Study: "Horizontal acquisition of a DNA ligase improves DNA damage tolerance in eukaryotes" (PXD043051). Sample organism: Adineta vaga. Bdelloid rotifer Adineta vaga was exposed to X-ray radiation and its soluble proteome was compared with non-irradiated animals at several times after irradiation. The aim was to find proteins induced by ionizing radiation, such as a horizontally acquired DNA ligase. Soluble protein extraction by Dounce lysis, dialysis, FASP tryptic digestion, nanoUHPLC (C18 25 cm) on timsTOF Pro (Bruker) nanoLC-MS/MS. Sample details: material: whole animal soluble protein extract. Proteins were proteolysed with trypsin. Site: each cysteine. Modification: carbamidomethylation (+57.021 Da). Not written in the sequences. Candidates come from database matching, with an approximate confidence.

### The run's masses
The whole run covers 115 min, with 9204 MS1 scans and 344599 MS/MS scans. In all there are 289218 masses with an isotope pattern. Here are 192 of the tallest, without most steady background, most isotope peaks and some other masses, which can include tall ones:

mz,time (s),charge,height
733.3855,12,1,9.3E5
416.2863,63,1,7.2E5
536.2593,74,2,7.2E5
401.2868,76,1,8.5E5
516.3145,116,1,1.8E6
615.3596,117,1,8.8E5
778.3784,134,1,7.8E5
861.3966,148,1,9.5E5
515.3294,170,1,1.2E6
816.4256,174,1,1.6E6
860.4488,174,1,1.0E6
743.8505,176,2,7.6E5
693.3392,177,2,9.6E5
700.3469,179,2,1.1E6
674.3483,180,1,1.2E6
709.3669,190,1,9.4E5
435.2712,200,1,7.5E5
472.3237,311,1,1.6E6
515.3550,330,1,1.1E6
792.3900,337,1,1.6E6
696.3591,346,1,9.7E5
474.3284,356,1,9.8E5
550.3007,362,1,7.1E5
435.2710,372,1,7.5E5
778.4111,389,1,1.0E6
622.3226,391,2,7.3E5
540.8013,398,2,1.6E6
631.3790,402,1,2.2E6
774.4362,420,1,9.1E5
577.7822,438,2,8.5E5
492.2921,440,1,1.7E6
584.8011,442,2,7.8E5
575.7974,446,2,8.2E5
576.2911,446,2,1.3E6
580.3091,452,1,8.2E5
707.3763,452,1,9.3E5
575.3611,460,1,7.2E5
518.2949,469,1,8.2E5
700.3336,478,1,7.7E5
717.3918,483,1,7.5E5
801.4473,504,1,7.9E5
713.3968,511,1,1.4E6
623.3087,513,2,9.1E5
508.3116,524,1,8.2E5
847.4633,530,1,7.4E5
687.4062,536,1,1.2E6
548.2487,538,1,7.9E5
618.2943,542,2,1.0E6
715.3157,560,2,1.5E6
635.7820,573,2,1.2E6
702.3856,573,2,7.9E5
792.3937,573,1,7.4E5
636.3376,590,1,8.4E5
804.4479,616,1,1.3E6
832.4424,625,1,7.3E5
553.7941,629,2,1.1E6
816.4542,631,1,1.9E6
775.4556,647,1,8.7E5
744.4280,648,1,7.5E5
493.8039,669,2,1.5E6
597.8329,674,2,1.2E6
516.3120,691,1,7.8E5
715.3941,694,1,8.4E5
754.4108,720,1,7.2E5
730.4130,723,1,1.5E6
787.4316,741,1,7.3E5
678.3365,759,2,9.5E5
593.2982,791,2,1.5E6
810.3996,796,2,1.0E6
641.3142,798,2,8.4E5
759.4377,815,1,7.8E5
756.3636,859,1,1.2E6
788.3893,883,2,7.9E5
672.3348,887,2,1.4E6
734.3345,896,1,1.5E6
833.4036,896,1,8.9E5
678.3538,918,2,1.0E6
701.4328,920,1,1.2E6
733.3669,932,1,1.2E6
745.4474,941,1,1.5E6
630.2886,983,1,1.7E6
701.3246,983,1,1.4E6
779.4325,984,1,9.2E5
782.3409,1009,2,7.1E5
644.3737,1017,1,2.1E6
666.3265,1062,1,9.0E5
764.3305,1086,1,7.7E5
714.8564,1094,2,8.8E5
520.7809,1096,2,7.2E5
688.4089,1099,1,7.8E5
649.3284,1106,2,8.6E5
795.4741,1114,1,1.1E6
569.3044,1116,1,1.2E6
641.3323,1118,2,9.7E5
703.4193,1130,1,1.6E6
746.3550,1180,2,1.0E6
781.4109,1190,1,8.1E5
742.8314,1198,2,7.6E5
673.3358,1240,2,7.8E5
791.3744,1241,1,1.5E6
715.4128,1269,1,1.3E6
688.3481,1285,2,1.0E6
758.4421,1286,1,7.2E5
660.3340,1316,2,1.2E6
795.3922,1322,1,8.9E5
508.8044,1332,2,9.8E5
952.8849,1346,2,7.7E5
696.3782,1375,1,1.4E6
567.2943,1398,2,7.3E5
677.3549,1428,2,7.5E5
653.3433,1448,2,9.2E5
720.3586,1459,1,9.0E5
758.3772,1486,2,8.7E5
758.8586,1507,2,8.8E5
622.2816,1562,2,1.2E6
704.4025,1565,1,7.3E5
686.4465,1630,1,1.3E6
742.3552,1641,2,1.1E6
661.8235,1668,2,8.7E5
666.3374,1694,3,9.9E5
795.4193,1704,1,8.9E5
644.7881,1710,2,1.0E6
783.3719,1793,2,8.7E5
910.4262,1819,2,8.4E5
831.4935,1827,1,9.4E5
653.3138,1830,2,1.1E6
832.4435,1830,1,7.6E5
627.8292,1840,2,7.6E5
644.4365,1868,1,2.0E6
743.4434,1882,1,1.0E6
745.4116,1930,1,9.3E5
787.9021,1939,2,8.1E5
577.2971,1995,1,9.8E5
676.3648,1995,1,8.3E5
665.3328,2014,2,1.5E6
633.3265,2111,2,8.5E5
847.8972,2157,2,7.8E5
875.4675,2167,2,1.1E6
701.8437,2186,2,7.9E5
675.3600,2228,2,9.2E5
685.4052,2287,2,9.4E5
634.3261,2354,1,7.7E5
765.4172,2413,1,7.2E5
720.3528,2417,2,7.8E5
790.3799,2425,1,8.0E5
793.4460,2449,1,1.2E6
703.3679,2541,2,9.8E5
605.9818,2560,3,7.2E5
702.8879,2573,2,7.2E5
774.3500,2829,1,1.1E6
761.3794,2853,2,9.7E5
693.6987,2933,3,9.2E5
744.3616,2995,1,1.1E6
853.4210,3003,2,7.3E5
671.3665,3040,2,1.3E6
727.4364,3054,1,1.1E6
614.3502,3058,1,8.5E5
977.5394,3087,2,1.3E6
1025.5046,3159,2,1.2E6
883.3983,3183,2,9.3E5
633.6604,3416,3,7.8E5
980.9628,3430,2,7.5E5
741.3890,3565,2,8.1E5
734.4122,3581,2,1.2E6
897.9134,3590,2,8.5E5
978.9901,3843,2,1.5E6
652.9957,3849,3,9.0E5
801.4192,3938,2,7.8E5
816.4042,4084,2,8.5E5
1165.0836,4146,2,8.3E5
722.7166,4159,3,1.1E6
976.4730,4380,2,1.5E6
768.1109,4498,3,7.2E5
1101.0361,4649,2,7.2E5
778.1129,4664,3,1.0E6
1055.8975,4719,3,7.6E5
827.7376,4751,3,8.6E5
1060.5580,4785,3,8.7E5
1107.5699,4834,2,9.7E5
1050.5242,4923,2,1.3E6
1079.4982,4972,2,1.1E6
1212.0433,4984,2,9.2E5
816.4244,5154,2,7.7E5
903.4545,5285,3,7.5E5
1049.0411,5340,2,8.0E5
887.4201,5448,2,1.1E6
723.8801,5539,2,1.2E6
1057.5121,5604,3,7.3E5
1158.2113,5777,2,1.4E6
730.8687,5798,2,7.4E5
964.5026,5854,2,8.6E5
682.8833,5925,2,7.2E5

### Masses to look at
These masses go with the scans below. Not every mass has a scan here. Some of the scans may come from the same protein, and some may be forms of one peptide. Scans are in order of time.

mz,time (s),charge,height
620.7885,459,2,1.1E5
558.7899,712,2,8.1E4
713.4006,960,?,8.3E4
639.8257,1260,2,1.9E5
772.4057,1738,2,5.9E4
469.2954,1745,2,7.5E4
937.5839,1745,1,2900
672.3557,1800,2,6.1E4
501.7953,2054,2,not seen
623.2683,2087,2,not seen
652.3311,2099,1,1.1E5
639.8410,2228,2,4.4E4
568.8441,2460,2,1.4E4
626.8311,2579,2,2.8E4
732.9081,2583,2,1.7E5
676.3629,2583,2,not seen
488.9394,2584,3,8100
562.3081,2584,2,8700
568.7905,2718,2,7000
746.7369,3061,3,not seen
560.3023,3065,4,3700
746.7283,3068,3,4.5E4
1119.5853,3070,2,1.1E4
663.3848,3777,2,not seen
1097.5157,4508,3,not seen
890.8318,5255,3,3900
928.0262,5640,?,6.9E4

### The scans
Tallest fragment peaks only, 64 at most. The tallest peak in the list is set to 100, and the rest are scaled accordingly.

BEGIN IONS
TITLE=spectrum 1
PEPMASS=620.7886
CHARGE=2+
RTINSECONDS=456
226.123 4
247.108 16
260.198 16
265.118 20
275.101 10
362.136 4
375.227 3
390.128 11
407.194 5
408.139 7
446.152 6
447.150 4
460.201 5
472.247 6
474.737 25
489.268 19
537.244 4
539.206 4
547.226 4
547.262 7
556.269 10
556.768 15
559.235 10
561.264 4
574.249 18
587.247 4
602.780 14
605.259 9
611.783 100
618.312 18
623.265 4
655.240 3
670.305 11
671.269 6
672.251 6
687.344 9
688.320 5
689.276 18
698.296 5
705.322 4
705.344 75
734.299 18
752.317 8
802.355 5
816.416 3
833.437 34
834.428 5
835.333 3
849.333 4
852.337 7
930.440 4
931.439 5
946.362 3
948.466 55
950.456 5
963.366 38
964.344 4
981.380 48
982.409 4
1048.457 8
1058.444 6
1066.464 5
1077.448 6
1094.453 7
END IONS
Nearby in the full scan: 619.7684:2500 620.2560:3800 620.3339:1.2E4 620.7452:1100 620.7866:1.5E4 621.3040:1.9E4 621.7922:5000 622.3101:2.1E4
Identified fragments: 260.198 (y2 +LK) | 375.227 (y3 +D) | 489.268 (y4 +N) | 618.312 (y5 +E) | 705.344 (y6 +S) | 833.437 (y7 +K) | 948.466 (y8 +D) | 474.737 (y8^2) | 556.269 (y9^2 +Y) | 408.139 (b3 +EYD) | 623.265 (b5 +KS) | 752.317 (b6 +E) | 981.380 (b8 +ND) | 1094.453 (b9 +L) | 472.247 (y4-17) | 688.320 (y6-17) | 816.416 (y7-17) | 931.439 (y8-17) | 547.262 (y9-18^2) | 275.101 (b2-18) | 390.128 (b3-18) | 605.259 (b5-18) | 734.299 (b6-18) | 849.333 (b7-17) | 963.366 (b8-18) | 964.344 (b8-17) | 1077.448 (b9-17) | 265.118 (a2) | 1066.464 (a9) | 611.783 (p-18^2) | 407.194 (internal YDK) | 446.152 (internal SEND) | 460.201 (internal DKSE)
Peptide: EYDKSENDLK
Estimated confidence: 0.99
Protein: a variant or close relative of AAA+ ATPase domain-containing protein (EDS130_LOCUS9063, A0A813YN29, Adineta ricciae)

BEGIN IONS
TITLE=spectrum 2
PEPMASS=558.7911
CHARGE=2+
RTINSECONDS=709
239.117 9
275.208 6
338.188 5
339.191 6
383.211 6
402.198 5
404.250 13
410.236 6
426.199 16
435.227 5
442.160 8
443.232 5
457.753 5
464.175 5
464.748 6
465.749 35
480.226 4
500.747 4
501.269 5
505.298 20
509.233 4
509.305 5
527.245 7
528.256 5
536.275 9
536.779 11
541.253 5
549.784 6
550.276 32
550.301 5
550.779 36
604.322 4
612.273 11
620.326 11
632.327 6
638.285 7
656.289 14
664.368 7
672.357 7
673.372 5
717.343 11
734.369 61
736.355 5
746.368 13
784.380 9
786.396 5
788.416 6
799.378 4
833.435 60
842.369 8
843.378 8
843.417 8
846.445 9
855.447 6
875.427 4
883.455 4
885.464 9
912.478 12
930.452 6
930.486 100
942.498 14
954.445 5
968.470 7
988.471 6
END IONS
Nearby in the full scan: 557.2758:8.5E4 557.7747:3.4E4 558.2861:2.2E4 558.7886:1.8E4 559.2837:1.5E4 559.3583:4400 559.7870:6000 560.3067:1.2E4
Identified fragments: 275.208 (y2 +KK) | 404.250 (y3 +E) | 505.298 (y4 +T) | 620.326 (y5 +D) | 734.369 (y6 +N) | 833.435 (y7 +V) | 930.486 (y8 +P) | 465.749 (y8^2) | 383.211 (b3 +WPV) | 612.273 (b5 +ND) | 842.369 (b7 +TE) | 717.343 (y6-17) | 912.478 (y8-18) | 480.226 (b4-17) | 549.784 (p-18^2) | 550.276 (p-17^2) | 426.199 (internal PVND) | 527.245 (internal PVNDT) | 656.289 (internal PVNDTE) | 550.779 (p-17^2+i) | 843.378 (b7+i)
Peptide: WPVNDTEKK
Estimated confidence: 0.99
Protein: Nucleoplasmin core domain-containing protein (EDS130_LOCUS18646, A0A814MDH3, Adineta ricciae)

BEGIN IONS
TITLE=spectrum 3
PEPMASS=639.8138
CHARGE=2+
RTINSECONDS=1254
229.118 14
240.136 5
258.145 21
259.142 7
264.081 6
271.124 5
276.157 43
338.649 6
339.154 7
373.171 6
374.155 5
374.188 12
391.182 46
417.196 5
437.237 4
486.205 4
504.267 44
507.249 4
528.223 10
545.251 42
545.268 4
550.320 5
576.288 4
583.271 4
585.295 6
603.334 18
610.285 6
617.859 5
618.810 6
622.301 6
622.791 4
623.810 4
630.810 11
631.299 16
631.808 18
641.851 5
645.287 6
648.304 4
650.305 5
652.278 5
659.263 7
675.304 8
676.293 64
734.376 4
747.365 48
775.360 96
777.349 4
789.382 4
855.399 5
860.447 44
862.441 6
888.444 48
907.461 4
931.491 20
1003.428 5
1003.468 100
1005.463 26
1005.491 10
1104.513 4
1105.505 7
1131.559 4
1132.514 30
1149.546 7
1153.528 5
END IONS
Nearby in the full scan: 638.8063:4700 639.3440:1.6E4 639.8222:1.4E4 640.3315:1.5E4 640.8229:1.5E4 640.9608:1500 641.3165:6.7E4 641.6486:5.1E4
Identified fragments: 276.157 (y2 +EK) | 391.182 (y3 +D) | 504.267 (y4 +L) | 603.334 (y5 +V) | 734.376 (y6 +M) | 862.441 (y7 +Q) | 417.196 (b3 +MRE) | 545.251 (b4 +Q) | 676.293 (b5 +M) | 338.649 (b5^2) | 775.360 (b6 +V) | 888.444 (b7 +L) | 1003.468 (b8 +D) | 1132.514 (b9 +E) | 258.145 (y2-18) | 373.171 (y3-18) | 374.155 (y3-17) | 271.124 (b2-17) | 528.223 (b4-17) | 659.263 (b5-17) | 747.365 (a6) | 860.447 (a7) | 1104.513 (a9) | 630.810 (p-18^2) | 631.299 (p-17^2) | 229.118 (internal LD)
Peptide: MREQMVLDEK
Estimated confidence: 0.99
Protein: Nucleoplasmin core domain-containing protein (EDS130_LOCUS18646, A0A814MDH3, Adineta ricciae)

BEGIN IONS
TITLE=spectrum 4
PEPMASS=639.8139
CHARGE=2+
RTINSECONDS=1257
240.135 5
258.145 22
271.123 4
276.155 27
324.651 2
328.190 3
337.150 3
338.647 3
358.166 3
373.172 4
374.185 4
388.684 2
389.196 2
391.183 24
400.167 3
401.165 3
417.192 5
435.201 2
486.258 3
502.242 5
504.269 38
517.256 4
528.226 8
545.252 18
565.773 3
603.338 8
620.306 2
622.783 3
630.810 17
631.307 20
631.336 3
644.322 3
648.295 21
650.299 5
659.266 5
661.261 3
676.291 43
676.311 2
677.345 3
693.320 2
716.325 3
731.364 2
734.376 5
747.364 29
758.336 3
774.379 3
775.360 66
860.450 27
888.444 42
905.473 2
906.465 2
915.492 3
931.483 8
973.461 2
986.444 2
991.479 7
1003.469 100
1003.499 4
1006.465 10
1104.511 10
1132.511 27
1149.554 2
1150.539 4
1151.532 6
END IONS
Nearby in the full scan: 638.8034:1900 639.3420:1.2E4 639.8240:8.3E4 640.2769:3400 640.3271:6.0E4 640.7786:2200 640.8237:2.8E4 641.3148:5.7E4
Same precursor as scan 3 and at about the same time. The peaks in common include scan 3's b7, b8, b9, y2, y3, y4, y5 and y6.
Identified fragments: 276.155 (y2 +EK) | 391.183 (y3 +D) | 504.269 (y4 +L) | 603.338 (y5 +V) | 734.376 (y6 +M) | 991.479 (y8 +EQ) | 417.192 (b3 +MRE) | 545.252 (b4 +Q) | 676.291 (b5 +M) | 338.647 (b5^2) | 775.360 (b6 +V) | 888.444 (b7 +L) | 1003.469 (b8 +D) | 502.242 (b8^2) | 1132.511 (b9 +E) | 258.145 (y2-18) | 373.172 (y3-18) | 486.258 (y4-18) | 973.461 (y8-18) | 565.773 (y9-17^2) | 271.123 (b2-17) | 400.167 (b3-17) | 528.226 (b4-17) | 659.266 (b5-17) | 758.336 (b6-17) | 986.444 (b8-17) | 389.196 (a3) | 517.256 (a4) | 648.295 (a5) | 747.364 (a6) | 860.450 (a7) | 630.810 (p-18^2) | 631.307 (p-17^2)
Peptide: MREQMVLDEK
Estimated confidence: 0.99
Protein: Nucleoplasmin core domain-containing protein (EDS130_LOCUS18646, A0A814MDH3, Adineta ricciae)

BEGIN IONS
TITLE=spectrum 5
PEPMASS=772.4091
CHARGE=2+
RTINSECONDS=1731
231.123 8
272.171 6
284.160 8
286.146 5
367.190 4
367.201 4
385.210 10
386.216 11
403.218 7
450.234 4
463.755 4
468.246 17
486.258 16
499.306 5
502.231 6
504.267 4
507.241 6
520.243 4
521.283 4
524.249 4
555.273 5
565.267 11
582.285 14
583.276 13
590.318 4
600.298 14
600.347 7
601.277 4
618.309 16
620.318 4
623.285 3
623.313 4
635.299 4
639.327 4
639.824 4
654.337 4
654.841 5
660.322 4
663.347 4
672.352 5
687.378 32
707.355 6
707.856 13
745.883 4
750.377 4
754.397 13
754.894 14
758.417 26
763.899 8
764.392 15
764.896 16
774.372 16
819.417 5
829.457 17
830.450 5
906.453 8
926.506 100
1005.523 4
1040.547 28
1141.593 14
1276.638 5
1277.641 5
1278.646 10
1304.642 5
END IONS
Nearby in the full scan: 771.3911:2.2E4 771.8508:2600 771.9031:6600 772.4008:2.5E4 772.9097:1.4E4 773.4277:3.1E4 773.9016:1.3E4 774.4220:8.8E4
Identified fragments: nothing assigned
Peptide: unassigned

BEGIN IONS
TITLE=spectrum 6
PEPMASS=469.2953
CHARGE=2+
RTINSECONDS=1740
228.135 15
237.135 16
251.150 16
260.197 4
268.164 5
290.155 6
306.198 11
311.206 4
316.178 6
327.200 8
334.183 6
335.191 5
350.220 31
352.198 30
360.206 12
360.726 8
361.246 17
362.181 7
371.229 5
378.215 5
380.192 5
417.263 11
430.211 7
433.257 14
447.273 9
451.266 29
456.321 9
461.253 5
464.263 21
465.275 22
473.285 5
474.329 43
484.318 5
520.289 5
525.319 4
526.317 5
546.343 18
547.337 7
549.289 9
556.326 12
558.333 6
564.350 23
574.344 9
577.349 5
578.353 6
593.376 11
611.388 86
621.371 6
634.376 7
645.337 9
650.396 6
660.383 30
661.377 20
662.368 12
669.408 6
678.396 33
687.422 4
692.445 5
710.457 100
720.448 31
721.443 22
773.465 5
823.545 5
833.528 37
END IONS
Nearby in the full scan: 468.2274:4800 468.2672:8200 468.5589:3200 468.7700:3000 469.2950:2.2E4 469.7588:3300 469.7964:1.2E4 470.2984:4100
Identified fragments: 260.197 (y2 +IK) | 361.246 (y3 +T) | 474.329 (y4 +L) | 611.388 (y5 +H) | 306.198 (y5^2) | 710.457 (y6 +V) | 823.545 (y7 +L) | 228.135 (b2 +NL) | 327.200 (b3 +V) | 464.263 (b4 +H) | 577.349 (b5 +L) | 678.396 (b6 +T) | 456.321 (y4-18) | 593.376 (y5-18) | 692.445 (y6-18) | 660.383 (b6-18) | 773.465 (b7-18) | 650.396 (a6) | 237.135 (internal VH) | 251.150 (internal HL) | 350.220 (internal LVH) | 352.198 (internal HLT) | 451.266 (internal VHLT)
Peptide: NLVHLTIK
Estimated confidence: 0.99
Protein: Nucleoplasmin core domain-containing protein (EDS130_LOCUS18646, A0A814MDH3, Adineta ricciae)

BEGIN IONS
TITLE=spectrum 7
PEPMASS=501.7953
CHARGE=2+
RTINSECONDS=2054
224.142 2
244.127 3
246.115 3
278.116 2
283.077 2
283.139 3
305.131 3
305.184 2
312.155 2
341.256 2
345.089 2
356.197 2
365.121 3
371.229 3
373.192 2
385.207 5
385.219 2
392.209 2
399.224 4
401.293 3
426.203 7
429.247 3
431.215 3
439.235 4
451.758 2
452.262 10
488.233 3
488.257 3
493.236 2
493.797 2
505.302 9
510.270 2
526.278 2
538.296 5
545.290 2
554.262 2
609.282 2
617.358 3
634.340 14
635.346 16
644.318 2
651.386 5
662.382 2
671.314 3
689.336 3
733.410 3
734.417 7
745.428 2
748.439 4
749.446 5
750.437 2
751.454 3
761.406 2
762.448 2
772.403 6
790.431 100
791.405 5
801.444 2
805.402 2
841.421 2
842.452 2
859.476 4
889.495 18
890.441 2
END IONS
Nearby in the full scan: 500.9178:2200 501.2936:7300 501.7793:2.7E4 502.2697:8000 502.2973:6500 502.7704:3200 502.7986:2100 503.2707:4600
Identified fragments: 305.184 (y3 +ASK) | 392.209 (y4 +S) | 505.302 (y5 +L) | 634.340 (y6 +E) | 733.410 (y7 +V) | 790.431 (y8 +G) | 889.495 (y9 +V) | 385.207 (internal VGVE) | 399.224 (internal GVEL)
Peptide: IVGVELSASK
Estimated confidence: 0.99
Protein: Nucleoplasmin core domain-containing protein (EDS130_LOCUS18646, A0A814MDH3, Adineta ricciae)

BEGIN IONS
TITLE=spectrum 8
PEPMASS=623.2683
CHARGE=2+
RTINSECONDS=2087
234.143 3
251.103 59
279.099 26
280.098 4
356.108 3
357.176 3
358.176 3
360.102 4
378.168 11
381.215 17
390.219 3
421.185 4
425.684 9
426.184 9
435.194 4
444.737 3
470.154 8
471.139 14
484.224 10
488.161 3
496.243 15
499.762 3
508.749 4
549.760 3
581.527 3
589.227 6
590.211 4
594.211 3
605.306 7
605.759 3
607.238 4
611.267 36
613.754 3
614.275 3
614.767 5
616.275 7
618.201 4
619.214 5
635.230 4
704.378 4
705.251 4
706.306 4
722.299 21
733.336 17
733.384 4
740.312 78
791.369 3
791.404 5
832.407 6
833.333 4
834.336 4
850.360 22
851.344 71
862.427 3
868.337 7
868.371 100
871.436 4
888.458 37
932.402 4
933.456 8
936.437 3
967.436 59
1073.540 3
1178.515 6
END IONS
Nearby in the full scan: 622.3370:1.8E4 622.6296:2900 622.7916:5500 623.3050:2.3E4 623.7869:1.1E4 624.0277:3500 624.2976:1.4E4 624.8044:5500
Identified fragments: 234.143 (y2 +SK) | 381.215 (y3 +F) | 496.243 (y4 +D) | 611.267 (y5 +D) | 740.312 (y6 +E) | 868.371 (y7 +Q) | 967.436 (y8 +V) | 484.224 (y8^2) | 279.099 (b2 +DY) | 378.168 (b3 +V) | 722.299 (y6-18) | 850.360 (y7-18) | 851.344 (y7-17) | 425.684 (y7-18^2) | 251.103 (a2) | 357.176 (internal VQE) | 488.161 (internal QEDD) | 426.184 (y7-18^2+i)
Peptide: DYVQEDDFSK
Estimated confidence: 0.99
Protein: a variant or close relative of AAA+ ATPase domain-containing protein (EDS130_LOCUS9063, A0A813YN29, Adineta ricciae)

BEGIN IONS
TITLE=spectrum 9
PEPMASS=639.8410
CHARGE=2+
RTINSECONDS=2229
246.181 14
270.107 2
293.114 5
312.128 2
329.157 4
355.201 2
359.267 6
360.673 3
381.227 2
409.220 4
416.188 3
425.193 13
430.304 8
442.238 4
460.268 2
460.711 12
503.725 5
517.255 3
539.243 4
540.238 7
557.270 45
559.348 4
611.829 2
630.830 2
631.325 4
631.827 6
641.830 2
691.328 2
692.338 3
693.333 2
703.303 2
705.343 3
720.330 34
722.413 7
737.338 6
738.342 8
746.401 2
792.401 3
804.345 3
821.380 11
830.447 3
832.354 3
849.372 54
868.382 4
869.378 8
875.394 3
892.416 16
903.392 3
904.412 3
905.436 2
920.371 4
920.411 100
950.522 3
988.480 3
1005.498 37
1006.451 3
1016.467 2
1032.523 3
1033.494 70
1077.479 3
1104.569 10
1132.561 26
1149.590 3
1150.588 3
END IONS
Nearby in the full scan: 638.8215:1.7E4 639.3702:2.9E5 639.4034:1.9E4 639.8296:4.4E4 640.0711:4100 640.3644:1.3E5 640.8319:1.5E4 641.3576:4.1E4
Identified fragments: 246.181 (y2 +VK) | 359.267 (y3 +I) | 430.304 (y4 +A) | 559.348 (y5 +E) | 722.413 (y6 +Y) | 950.522 (y8 +ID) | 329.157 (b3 +RGD) | 442.238 (b4 +I) | 557.270 (b5 +D) | 720.330 (b6 +Y) | 360.673 (b6^2) | 849.372 (b7 +E) | 425.193 (b7^2) | 920.411 (b8 +A) | 460.711 (b8^2) | 1033.494 (b9 +I) | 517.255 (b9^2) | 1132.561 (b10 +V) | 1104.569 (y10-18) | 312.128 (b3-17) | 540.238 (b5-17) | 703.303 (b6-17) | 832.354 (b7-17) | 416.188 (b7-18^2) | 903.392 (b8-17) | 1016.467 (b9-17) | 692.338 (a6) | 821.380 (a7) | 892.416 (a8) | 1005.498 (a9) | 630.830 (p-18^2) | 631.325 (p-17^2) | 293.114 (internal YE)
Peptide: RGDIDYEAIVK
Estimated confidence: 0.99
Protein: AAA+ ATPase domain-containing protein (EDS130_LOCUS9063, A0A813YN29, Adineta ricciae)

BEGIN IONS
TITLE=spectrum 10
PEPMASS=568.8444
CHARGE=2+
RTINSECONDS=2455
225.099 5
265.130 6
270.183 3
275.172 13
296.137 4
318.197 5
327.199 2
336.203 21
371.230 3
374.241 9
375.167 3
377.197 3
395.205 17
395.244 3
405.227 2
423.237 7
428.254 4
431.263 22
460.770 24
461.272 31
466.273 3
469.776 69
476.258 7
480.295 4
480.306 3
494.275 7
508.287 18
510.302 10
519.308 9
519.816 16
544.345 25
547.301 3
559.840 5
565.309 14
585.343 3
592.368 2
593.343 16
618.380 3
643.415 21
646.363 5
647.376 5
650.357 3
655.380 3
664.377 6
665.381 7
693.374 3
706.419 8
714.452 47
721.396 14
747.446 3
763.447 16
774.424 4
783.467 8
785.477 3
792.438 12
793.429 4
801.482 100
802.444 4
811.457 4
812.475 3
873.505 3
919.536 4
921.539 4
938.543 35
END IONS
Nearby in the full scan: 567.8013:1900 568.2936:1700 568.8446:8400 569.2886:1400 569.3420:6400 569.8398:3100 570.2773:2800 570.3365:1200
Identified fragments: 275.172 (y3 +GAK) | 374.241 (y4 +V) | 431.263 (y5 +G) | 544.345 (y6 +L) | 643.415 (y7 +V) | 714.452 (y8 +A) | 801.482 (y9 +S) | 938.543 (y10 +H) | 469.776 (y10^2) | 519.308 (y11^2 +V) | 336.203 (b3 +VVH) | 423.237 (b4 +S) | 494.275 (b5 +A) | 593.343 (b6 +V) | 706.419 (b7 +L) | 763.447 (b8 +G) | 919.536 (b10 +VG) | 783.467 (y9-18) | 460.770 (y10-18^2) | 510.302 (y11-18^2) | 318.197 (b3-18) | 405.227 (b4-18) | 476.258 (b5-18) | 395.244 (a4) | 559.840 (p-18^2) | 225.099 (internal HS) | 270.183 (internal VLG) | 296.137 (internal HSA) | 371.230 (internal SAVL) | 395.205 (internal VHSA)
Peptide: VVHSAVLGVGAK
Estimated confidence: 0.99
Protein: Nucleoplasmin core domain-containing protein (EDS130_LOCUS18646, A0A814MDH3, Adineta ricciae)

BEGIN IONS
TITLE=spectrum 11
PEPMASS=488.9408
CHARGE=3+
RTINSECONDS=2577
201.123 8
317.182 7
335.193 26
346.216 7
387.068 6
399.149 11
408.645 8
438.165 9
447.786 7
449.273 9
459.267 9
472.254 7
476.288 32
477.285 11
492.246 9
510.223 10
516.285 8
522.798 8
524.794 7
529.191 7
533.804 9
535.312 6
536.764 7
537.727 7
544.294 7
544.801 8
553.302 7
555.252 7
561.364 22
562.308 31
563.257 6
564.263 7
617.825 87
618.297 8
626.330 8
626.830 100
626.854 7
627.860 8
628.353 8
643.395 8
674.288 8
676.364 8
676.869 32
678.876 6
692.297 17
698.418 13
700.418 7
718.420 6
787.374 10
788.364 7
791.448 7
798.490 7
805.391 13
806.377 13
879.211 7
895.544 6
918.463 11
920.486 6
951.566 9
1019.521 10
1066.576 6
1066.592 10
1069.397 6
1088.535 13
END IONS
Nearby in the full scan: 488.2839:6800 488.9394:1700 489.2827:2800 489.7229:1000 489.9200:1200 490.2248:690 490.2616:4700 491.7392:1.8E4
Identified fragments: 335.193 (y3 +TSK) | 561.364 (y5 +LI) | 698.418 (y6 +H) | 951.566 (y9 +GPV) | 476.288 (y9^2) | 1066.592 (y10 +D) | 533.804 (y10^2) | 562.308 (y11^2 +G) | 626.830 (y12^2 +E) | 676.364 (y13^2 +V) | 317.182 (y3-18) | 524.794 (y10-18^2) | 553.302 (y11-18^2) | 617.825 (y12-18^2)
Peptide: LVEGDGPVHLITSK
Estimated confidence: 0.99
Protein: Nucleoplasmin core domain-containing protein (EDS130_LOCUS18646, A0A814MDH3, Adineta ricciae)

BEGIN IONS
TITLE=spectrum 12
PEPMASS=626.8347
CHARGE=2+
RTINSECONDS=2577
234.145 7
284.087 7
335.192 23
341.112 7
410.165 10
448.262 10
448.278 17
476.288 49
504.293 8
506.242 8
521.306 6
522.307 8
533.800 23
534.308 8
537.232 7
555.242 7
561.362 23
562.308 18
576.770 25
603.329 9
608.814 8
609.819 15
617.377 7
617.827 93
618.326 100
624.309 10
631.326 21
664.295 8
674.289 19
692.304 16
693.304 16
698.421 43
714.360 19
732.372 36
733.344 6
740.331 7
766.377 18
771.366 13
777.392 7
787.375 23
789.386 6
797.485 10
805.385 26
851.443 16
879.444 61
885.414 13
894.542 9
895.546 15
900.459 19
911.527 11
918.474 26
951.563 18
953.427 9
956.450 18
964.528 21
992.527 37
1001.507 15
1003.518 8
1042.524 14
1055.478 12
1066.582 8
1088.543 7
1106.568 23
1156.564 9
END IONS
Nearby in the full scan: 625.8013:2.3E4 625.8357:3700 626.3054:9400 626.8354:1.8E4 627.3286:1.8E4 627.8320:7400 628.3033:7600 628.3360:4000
Compared with scan 11, the neutral mass is about 212.15 Da lighter. Shared peaks include that scan's y3, y5, y6, y9, y9^2, y10, y10^2 and y11^2.
Identified fragments: 234.145 (y2 +SK) | 335.192 (y3 +T) | 448.278 (y4 +I) | 561.362 (y5 +L) | 698.421 (y6 +H) | 797.485 (y7 +V) | 894.542 (y8 +P) | 951.563 (y9 +G) | 476.288 (y9^2) | 1066.582 (y10 +D) | 533.800 (y10^2) | 562.308 (y11^2 +G) | 555.242 (b6) | 692.304 (b7 +H) | 805.385 (b8 +L) | 918.474 (b9 +I) | 284.087 (b3-18) | 341.112 (b4-18) | 537.232 (b6-18) | 674.289 (b7-18) | 787.375 (b8-18) | 900.459 (b9-18) | 1001.507 (b10-18) | 1088.543 (b11-18) | 777.392 (a8) | 617.827 (p-18^2) | 618.326 (p-17^2)
Peptide: EGDGPVHLITSK
Estimated confidence: 0.99
Protein: Nucleoplasmin core domain-containing protein (EDS130_LOCUS18646, A0A814MDH3, Adineta ricciae)

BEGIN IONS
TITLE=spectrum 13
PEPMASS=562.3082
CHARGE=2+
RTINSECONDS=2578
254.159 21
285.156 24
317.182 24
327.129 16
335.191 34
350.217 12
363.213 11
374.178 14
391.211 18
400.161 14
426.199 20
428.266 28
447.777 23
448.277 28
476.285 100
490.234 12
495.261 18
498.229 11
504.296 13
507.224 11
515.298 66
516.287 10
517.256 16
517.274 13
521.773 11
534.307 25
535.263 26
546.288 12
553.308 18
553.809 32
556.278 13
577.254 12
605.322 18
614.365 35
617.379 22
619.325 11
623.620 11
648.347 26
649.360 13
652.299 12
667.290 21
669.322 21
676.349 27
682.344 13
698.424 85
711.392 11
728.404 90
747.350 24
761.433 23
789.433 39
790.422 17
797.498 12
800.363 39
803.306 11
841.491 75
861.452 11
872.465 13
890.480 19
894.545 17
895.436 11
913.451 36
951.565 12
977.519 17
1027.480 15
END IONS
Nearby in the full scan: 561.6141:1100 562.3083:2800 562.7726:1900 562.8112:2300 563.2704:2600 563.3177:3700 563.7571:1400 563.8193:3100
Against scan 12, this peptide measures about 129.05 Da lighter. Shared peaks include that scan's y3, y4, y6, y7, y8, y9 and y9^2. Moved by the same mass: scan 12's b6 to 426.199 (b5 here), b9 to 789.433 (b8 here).
Identified fragments: 335.191 (y3 +TSK) | 448.277 (y4 +I) | 698.424 (y6 +HL) | 797.498 (y7 +V) | 894.545 (y8 +P) | 447.777 (y8^2) | 951.565 (y9 +G) | 476.285 (y9^2) | 327.129 (b4) | 426.199 (b5 +V) | 676.349 (b7 +HL) | 789.433 (b8 +I) | 890.480 (b9 +T) | 977.519 (b10 +S) | 317.182 (y3-18) | 872.465 (b9-18) | 648.347 (a7) | 761.433 (a8) | 553.308 (p-18^2) | 553.809 (p-17^2) | 391.211 (internal GPVH)
Peptide: GDGPVHLITSK
Estimated confidence: 0.99
Protein: Nucleoplasmin core domain-containing protein (EDS130_LOCUS18646, A0A814MDH3, Adineta ricciae)

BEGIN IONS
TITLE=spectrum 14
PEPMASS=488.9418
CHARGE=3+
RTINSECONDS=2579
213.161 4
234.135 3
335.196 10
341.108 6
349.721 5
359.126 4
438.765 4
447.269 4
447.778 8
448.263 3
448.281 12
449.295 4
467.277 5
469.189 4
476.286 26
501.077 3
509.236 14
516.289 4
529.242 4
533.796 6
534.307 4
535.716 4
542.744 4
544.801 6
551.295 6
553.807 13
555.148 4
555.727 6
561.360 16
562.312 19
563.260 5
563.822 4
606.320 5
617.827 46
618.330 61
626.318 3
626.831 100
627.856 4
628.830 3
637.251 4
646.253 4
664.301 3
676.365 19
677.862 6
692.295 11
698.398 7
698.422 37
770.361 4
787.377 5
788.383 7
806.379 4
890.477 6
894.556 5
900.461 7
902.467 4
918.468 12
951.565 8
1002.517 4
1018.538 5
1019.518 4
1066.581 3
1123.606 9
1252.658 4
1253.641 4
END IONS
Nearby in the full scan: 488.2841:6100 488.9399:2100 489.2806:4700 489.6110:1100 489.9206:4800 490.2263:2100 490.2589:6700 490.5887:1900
The same precursor as scan 11 and at about the same time. The peaks in common include that scan's y6, y9, y9^2, y10, y10^2, y11^2, y12^2 and y13^2.
Identified fragments: 335.196 (y3 +TSK) | 448.281 (y4 +I) | 561.360 (y5 +L) | 698.422 (y6 +H) | 894.556 (y8 +PV) | 447.778 (y8^2) | 951.565 (y9 +G) | 476.286 (y9^2) | 1066.581 (y10 +D) | 533.796 (y10^2) | 1123.606 (y11 +G) | 562.312 (y11^2) | 1252.658 (y12 +E) | 626.831 (y12^2) | 676.365 (y13^2 +V) | 213.161 (b2 +LV) | 438.765 (y8-18^2) | 467.277 (y9-18^2) | 617.827 (y12-18^2) | 447.269 (internal PVHL) | 618.330 (y12-18^2+i)
Peptide: LVEGDGPVHLITSK
Estimated confidence: 0.99
Protein: Nucleoplasmin core domain-containing protein (EDS130_LOCUS18646, A0A814MDH3, Adineta ricciae)

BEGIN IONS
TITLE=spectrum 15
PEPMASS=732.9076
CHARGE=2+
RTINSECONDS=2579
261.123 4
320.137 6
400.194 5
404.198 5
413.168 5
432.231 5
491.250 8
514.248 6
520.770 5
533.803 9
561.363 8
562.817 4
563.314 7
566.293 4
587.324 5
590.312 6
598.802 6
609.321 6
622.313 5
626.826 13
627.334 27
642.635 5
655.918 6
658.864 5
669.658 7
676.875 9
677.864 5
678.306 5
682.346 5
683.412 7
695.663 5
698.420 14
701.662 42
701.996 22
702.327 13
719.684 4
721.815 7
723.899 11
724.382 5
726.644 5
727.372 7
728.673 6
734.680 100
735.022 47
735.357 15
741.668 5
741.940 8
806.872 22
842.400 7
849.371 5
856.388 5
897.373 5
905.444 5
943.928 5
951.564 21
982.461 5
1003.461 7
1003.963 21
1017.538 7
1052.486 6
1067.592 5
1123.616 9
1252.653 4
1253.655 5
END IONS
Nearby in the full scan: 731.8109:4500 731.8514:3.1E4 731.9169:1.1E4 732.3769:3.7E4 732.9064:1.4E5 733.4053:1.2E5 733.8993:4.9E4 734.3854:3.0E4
Same neutral mass as scan 11, at another charge and at about the same time. Shared peaks include that scan's y5, y6, y9, y10^2 and y12^2.
Identified fragments: 561.363 (y5) | 698.420 (y6 +H) | 951.564 (y9 +GPV) | 533.803 (y10^2 +D) | 1123.616 (y11 +G) | 1252.653 (y12 +E) | 626.826 (y12^2) | 514.248 (b5) | 1017.538 (b10) | 723.899 (p-18^2) | 724.382 (p-17^2) | 1253.655 (y12+i)
Peptide: LVEGDGPVHLITSK
Estimated confidence: 0.99
Protein: Nucleoplasmin core domain-containing protein (EDS130_LOCUS18646, A0A814MDH3, Adineta ricciae)

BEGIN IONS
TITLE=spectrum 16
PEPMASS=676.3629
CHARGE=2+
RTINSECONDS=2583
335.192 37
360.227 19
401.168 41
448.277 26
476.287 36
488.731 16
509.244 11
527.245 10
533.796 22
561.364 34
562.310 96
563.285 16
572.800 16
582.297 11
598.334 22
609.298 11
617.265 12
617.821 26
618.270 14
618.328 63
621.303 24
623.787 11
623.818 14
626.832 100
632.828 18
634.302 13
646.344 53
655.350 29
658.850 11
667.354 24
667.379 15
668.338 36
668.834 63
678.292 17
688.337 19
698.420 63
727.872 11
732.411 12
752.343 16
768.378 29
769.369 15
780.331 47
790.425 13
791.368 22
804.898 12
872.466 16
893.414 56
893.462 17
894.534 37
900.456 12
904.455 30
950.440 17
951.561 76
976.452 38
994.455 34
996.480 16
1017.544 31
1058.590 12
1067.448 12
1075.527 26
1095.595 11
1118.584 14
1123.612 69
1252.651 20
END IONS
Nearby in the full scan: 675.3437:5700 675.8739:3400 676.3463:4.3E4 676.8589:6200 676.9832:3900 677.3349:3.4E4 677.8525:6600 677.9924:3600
Compared with scan 12, this peptide measures about 99.06 Da heavier. Recurring here: scan 12's y4, y5, y6, y8, y9, y9^2, y10^2 and y11^2. Moved by the same mass: scan 12's b7 to 791.368 (b8 here), b8 to 904.455 (b9 here), b9 to 1017.544 (b10 here).
Identified fragments: 335.192 (y3 +TSK) | 448.277 (y4 +I) | 561.364 (y5 +L) | 698.420 (y6 +H) | 894.534 (y8 +PV) | 951.561 (y9 +G) | 476.287 (y9^2) | 533.796 (y10^2 +D) | 1123.612 (y11 +G) | 562.310 (y11^2) | 1252.651 (y12 +E) | 626.832 (y12^2) | 401.168 (b4) | 791.368 (b8) | 904.455 (b9 +L) | 1017.544 (b10 +I) | 1118.584 (b11 +T) | 617.821 (y12-18^2) | 667.354 (p-18^2)
Peptide: VEGDGPVHLITSK
Estimated confidence: 0.99
Protein: Nucleoplasmin core domain-containing protein (EDS130_LOCUS18646, A0A814MDH3, Adineta ricciae)

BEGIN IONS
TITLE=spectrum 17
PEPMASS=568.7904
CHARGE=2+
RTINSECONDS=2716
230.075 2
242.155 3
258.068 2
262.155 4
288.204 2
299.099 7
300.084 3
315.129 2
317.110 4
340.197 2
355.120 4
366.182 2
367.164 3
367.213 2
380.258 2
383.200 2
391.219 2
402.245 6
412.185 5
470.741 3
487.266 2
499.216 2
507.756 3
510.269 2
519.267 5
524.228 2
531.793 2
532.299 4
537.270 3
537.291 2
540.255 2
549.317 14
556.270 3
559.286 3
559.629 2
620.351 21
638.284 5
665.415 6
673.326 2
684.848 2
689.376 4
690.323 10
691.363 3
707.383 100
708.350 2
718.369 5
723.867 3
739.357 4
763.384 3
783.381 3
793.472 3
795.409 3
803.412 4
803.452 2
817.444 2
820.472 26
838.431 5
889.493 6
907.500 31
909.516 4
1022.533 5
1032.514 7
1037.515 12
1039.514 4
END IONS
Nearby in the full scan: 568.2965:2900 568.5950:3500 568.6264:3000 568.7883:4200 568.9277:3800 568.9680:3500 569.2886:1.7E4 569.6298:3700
Identified fragments: 288.204 (y2 +LR) | 402.245 (y3 +N) | 549.317 (y4 +F) | 620.351 (y5 +A) | 707.383 (y6 +S) | 820.472 (y7 +I) | 907.500 (y8 +S) | 1022.533 (y9 +D) | 230.075 (b2 +ND) | 317.110 (b3 +S) | 689.376 (y6-18) | 803.452 (y7-17) | 889.493 (y8-18) | 299.099 (b3-18) | 300.084 (b3-17) | 412.185 (b4-18) | 499.216 (b5-18)
Peptide: NDSISAFNLR
Estimated confidence: 0.99
Protein: Nucleoplasmin core domain-containing protein (EDS130_LOCUS18646, A0A814MDH3, Adineta ricciae)

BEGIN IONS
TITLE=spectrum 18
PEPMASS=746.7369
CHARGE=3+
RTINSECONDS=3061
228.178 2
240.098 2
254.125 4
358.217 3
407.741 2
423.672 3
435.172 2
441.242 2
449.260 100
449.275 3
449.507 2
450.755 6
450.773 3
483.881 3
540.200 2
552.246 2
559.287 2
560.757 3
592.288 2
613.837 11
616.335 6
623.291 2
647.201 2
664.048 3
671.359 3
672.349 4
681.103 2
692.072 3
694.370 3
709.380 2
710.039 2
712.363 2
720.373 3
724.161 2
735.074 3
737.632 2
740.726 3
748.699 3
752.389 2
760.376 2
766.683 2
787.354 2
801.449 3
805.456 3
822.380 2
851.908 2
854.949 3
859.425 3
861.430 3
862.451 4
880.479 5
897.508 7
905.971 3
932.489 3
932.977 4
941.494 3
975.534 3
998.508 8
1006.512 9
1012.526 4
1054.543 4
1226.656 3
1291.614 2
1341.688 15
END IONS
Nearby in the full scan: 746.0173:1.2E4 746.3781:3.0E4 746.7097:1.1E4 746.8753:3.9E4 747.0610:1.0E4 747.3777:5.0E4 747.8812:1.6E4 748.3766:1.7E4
Identified fragments: 616.335 (y5) | 671.359 (y12^2) | 854.949 (y15^2 +NRP) | 1006.512 (y18^2 +MAT) | 358.217 (b3 +IIM) | 897.508 (b8) | 449.260 (b8^2) | 1012.526 (b9 +D) | 1226.656 (b11 +TL) | 613.837 (b11^2) | 1341.688 (b12 +D) | 932.489 (y17-17^2) | 1054.543 (y19-17^2) | 880.479 (b8-17) | 740.726 (p-18^3)
Peptide: IIMATNRPDTLDPALMRPGR
Estimated confidence: 0.90
Protein: AAA+ ATPase domain-containing protein (EDS130_LOCUS9063, A0A813YN29, Adineta ricciae)

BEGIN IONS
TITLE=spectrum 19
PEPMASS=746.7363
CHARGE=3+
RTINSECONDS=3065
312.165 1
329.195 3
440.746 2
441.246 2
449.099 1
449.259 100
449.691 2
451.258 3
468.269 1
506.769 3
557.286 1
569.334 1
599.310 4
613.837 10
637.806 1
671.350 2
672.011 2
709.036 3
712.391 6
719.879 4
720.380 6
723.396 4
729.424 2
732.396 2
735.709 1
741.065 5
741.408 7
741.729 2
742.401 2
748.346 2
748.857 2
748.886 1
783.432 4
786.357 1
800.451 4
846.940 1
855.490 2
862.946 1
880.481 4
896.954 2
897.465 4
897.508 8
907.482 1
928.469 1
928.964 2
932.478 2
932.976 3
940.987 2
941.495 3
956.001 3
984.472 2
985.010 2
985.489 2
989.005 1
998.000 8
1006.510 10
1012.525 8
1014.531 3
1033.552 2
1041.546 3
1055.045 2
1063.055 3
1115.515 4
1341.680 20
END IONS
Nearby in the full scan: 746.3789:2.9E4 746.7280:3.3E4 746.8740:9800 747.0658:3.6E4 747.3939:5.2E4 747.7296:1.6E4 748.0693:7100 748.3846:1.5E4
Same precursor as scan 18 and at about the same time. Recurring here: that scan's b8, b8^2, b9, b11^2, b12 and y18^2.
Identified fragments: 329.195 (y3 +PGR) | 729.424 (y6 +LMR) | 940.987 (y17^2) | 1006.510 (y18^2 +M) | 1063.055 (y19^2 +I) | 800.451 (b7) | 897.508 (b8 +P) | 449.259 (b8^2) | 1012.525 (b9 +D) | 506.769 (b9^2) | 557.286 (b10^2 +T) | 613.837 (b11^2 +L) | 1341.680 (b12 +D) | 671.350 (b12^2) | 719.879 (b13^2 +P) | 312.165 (y3-17) | 468.269 (y4-17) | 599.310 (y5-17) | 712.391 (y6-17) | 896.954 (y16-17^2) | 932.478 (y17-17^2) | 998.000 (y18-17^2) | 783.432 (b7-17) | 880.481 (b8-17) | 440.746 (b8-17^2) | 741.065 (p-17^3) | 441.246 (b8-17^2+i) | 720.380 (b13^2+i) | 932.976 (y17-17^2+i) | 941.495 (y17^2+i)
Peptide: IIMATNRPDTLDPALMRPGR
Estimated confidence: 0.99
Protein: AAA+ ATPase domain-containing protein (EDS130_LOCUS9063, A0A813YN29, Adineta ricciae)

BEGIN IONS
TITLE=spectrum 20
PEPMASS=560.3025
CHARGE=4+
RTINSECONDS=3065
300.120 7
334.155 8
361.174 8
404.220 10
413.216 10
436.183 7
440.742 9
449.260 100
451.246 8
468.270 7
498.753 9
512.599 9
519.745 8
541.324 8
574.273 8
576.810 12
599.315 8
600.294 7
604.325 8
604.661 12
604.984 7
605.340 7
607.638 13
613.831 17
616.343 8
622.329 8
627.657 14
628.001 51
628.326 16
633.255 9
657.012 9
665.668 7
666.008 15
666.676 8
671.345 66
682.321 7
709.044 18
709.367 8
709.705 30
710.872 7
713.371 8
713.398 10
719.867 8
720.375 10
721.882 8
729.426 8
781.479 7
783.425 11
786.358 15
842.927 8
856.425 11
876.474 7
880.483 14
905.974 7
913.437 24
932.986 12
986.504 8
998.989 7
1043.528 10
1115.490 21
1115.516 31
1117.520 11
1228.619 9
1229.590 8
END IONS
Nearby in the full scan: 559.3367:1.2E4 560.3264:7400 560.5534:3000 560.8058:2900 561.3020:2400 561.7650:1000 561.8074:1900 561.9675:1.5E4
The same neutral mass as scan 19, at another charge and at about the same time. Recurring here: scan 19's b8^2, b11^2, b12^2, b13^2 and y6.
Identified fragments: 616.343 (y5) | 729.426 (y6 +L) | 627.657 (y17^3) | 709.044 (y19^3 +IM) | 449.260 (b8^2) | 613.831 (b11^2 +DTL) | 671.345 (b12^2 +D) | 719.867 (b13^2 +P) | 468.270 (y4-17) | 599.315 (y5-17) | 783.425 (b7-17) | 880.483 (b8-17) | 440.742 (b8-17^2) | 710.872 (b13-18^2)
Peptide: IIMATNRPDTLDPALMRPGR
Estimated confidence: 0.90
Protein: AAA+ ATPase domain-containing protein (EDS130_LOCUS9063, A0A813YN29, Adineta ricciae)

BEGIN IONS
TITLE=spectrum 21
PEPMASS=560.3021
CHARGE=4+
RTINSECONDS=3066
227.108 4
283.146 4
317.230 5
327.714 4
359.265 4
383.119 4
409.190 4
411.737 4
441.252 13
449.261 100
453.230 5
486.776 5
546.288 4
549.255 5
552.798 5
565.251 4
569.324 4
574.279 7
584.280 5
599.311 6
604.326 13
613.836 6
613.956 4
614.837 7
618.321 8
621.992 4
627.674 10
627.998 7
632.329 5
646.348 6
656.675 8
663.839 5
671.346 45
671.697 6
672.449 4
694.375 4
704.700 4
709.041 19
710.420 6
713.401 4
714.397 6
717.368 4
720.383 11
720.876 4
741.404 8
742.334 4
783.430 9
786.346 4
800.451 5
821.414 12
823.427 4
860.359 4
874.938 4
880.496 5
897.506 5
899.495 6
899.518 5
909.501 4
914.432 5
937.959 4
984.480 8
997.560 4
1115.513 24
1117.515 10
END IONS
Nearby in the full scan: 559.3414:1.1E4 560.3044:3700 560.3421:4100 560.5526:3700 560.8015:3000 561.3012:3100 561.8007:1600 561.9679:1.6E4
Same precursor as scan 20 and at about the same time. Recurring here: scan 20's b8^2, b11^2, b12^2 and y19^3.
Identified fragments: 627.674 (y17^3) | 709.041 (y19^3 +IM) | 800.451 (b7) | 897.506 (b8 +P) | 449.261 (b8^2) | 613.836 (b11^2 +DTL) | 671.346 (b12^2 +D) | 599.311 (y5-17) | 880.496 (y8-17) | 783.430 (b7-17) | 569.324 (internal PALMR)
Peptide: IIMATNRPDTLDPALMRPGR
Estimated confidence: 0.90
Protein: AAA+ ATPase domain-containing protein (EDS130_LOCUS9063, A0A813YN29, Adineta ricciae)

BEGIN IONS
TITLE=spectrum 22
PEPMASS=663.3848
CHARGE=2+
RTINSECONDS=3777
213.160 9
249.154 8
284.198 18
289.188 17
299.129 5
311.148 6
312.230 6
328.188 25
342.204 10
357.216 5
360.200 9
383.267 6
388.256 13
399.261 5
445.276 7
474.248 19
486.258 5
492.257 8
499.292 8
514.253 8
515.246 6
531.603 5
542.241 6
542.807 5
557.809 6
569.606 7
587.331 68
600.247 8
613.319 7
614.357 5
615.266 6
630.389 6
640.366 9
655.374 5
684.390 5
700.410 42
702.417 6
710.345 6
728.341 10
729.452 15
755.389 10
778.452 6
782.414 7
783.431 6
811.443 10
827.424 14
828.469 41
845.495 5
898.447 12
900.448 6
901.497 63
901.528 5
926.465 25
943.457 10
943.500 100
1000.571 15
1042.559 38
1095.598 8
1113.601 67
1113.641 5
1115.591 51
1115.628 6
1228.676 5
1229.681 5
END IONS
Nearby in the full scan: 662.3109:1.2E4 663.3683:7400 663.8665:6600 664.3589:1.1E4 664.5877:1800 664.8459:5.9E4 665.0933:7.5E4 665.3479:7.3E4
Identified fragments: 360.200 (y3 +NAR) | 474.248 (y4 +N) | 587.331 (y5 +L) | 700.410 (y6 +L) | 828.469 (y7 +Q) | 943.500 (y8 +D) | 1042.559 (y9 +V) | 1113.601 (y10 +A) | 213.160 (b2 +LV) | 284.198 (b3 +A) | 383.267 (b4 +V) | 811.443 (y7-17) | 926.465 (y8-17) | 1095.598 (y10-18)
Peptide: LVAVDQLLNNAR
Estimated confidence: 0.75

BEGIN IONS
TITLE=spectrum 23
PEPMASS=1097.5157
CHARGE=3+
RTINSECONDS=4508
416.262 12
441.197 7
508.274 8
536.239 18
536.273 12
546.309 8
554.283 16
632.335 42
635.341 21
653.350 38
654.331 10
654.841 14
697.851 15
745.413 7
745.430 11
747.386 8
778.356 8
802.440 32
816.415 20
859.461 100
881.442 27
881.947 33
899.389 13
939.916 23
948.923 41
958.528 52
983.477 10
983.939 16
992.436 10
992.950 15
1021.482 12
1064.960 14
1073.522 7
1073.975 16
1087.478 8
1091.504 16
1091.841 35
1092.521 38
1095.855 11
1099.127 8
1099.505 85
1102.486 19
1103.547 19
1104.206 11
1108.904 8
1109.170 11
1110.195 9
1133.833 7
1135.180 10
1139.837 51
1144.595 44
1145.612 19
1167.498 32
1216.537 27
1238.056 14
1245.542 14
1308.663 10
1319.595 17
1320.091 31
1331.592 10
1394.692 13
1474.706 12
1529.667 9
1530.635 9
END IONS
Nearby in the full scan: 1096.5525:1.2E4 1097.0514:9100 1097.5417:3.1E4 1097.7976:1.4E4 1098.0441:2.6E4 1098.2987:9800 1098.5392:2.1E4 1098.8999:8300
Identified fragments: 416.262 (y3 +QIR) | 632.335 (y5 +SE) | 745.413 (y6 +L) | 802.440 (y7 +G) | 859.461 (y8 +G) | 958.528 (y9 +V) | 1144.595 (y11 +GE) | 654.331 (y12^2 +Y) | 1394.692 (y13 +S) | 697.851 (y13^2) | 747.386 (y14^2 +V) | 881.442 (y17^2 +PGN) | 1238.056 (y23^2) | 1319.595 (y24^2 +Y) | 1021.482 (y28^3) | 441.197 (b4) | 554.283 (b5 +L) | 653.350 (b6 +V) | 816.415 (b7 +Y) | 1529.667 (b13) | 899.389 (b16^2 +PGN) | 948.923 (b17^2 +V) | 992.436 (b18^2 +S) | 1073.975 (b19^2 +Y) | 1102.486 (b20^2 +G) | 1216.537 (b22^2 +EV) | 536.273 (b5-18) | 635.341 (b6-18) | 939.916 (b17-18^2) | 983.939 (b18-17^2) | 1064.960 (b19-18^2) | 1091.504 (p-18^3) | 1091.841 (p-17^3) | 881.947 (y17^2+i) | 1320.091 (y24^2+i)
Peptide: EVDPLVYNMSHEDPGNVSYGEVGGLSEQIR
Estimated confidence: 0.99
Protein: AAA+ ATPase domain-containing protein (EDS130_LOCUS9063, A0A813YN29, Adineta ricciae)

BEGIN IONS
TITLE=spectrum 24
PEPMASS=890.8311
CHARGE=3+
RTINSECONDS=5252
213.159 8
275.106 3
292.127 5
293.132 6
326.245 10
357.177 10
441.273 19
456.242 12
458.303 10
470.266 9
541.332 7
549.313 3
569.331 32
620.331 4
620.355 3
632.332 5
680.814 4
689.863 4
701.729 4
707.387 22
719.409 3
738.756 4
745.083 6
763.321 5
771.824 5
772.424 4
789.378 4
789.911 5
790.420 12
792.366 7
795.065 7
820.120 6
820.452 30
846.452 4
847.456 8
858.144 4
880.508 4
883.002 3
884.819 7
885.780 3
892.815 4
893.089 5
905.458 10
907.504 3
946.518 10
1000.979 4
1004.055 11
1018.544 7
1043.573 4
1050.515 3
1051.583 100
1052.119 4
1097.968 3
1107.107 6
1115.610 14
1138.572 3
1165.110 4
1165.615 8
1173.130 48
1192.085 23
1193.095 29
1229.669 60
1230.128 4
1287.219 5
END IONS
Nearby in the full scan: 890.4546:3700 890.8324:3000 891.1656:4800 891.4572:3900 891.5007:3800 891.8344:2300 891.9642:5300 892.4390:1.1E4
Compared with scan 17, the neutral mass is about 1533.91 Da heavier. Recurring here: that scan's y4, y5, y6 and y8.
Identified fragments: 549.313 (y4) | 620.355 (y5 +A) | 707.387 (y6 +S) | 820.452 (y7 +I) | 907.504 (y8 +S) | 789.911 (y14^2) | 846.452 (y15^2 +L) | 946.518 (y17^2 +LS) | 1051.583 (y19^2 +PI) | 1115.610 (y20^2 +Q) | 1173.130 (y21^2 +D) | 1229.669 (y22^2 +L) | 820.120 (y22^3) | 213.159 (b2 +VI) | 326.245 (b3 +L) | 441.273 (b4 +D) | 569.331 (b5 +Q) | 1018.544 (y9-18) | 1107.107 (y20-17^2) | 541.332 (a5) | 884.819 (p-18^3) | 357.177 (internal LDQ)
Peptide: VILDQPILSLSVNKND(+14.02)SISAFNLR
Estimated confidence: 0.75
Also possible: VILDQPILSLSVNK(+14.02)NDSISAFNLR [0.10]
Protein: Nucleoplasmin core domain-containing protein (EDS130_LOCUS18646, A0A814MDH3, Adineta ricciae)

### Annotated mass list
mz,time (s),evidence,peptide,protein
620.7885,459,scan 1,EYDKSENDLK,a variant or close relative of AAA+ ATPase domain-containing protein (A0A813YN29)
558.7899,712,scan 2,WPVNDTEKK,Nucleoplasmin core domain-containing protein (A0A814MDH3)
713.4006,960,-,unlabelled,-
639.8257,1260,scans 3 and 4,MREQMVLDEK,Nucleoplasmin core domain-containing protein (A0A814MDH3)
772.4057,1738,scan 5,unlabelled,-
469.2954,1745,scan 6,NLVHLTIK,Nucleoplasmin core domain-containing protein (A0A814MDH3)
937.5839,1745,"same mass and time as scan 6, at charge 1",NLVHLTIK,Nucleoplasmin core domain-containing protein (A0A814MDH3)
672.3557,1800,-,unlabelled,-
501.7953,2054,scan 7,IVGVELSASK,Nucleoplasmin core domain-containing protein (A0A814MDH3)
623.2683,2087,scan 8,DYVQEDDFSK,a variant or close relative of AAA+ ATPase domain-containing protein (A0A813YN29)
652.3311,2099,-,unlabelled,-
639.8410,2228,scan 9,RGDIDYEAIVK,AAA+ ATPase domain-containing protein (A0A813YN29)
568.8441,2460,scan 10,VVHSAVLGVGAK,Nucleoplasmin core domain-containing protein (A0A814MDH3)
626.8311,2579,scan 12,EGDGPVHLITSK,Nucleoplasmin core domain-containing protein (A0A814MDH3)
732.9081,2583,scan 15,LVEGDGPVHLITSK,Nucleoplasmin core domain-containing protein (A0A814MDH3)
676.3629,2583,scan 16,VEGDGPVHLITSK,Nucleoplasmin core domain-containing protein (A0A814MDH3)
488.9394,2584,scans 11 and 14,LVEGDGPVHLITSK,Nucleoplasmin core domain-containing protein (A0A814MDH3)
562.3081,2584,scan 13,GDGPVHLITSK,Nucleoplasmin core domain-containing protein (A0A814MDH3)
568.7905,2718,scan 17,NDSISAFNLR,Nucleoplasmin core domain-containing protein (A0A814MDH3)
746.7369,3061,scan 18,IIMATNRPDTLDPALMRPGR,AAA+ ATPase domain-containing protein (A0A813YN29)
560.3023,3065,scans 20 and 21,IIMATNRPDTLDPALMRPGR,AAA+ ATPase domain-containing protein (A0A813YN29)
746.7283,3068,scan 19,IIMATNRPDTLDPALMRPGR,AAA+ ATPase domain-containing protein (A0A813YN29)
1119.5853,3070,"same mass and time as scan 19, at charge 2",IIMATNRPDTLDPALMRPGR,AAA+ ATPase domain-containing protein (A0A813YN29)
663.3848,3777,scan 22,LVAVDQLLNNAR (uncertain),-
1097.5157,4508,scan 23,EVDPLVYNMSHEDPGNVSYGEVGGLSEQIR,AAA+ ATPase domain-containing protein (A0A813YN29)
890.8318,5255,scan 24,VILDQPILSLSVNKND(+14.02)SISAFNLR (site uncertain),Nucleoplasmin core domain-containing protein (A0A814MDH3)
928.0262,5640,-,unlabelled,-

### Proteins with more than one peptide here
- Scans 1, 8, 9, 18, 19, 20, 21 and 23: 5 peptides of AAA+ ATPase domain-containing protein (EDS130_LOCUS9063, A0A813YN29, Adineta ricciae) or of its close relatives.
- Scans 2, 3, 4, 6, 7, 10, 11, 12, 13, 14, 15, 16, 17 and 24: 11 peptides of Nucleoplasmin core domain-containing protein (EDS130_LOCUS18646, A0A814MDH3, Adineta ricciae). These scans cover residues 14-33, 38-46, 69-80, 85-92, 99-122 and 135-148 of its 231 residues.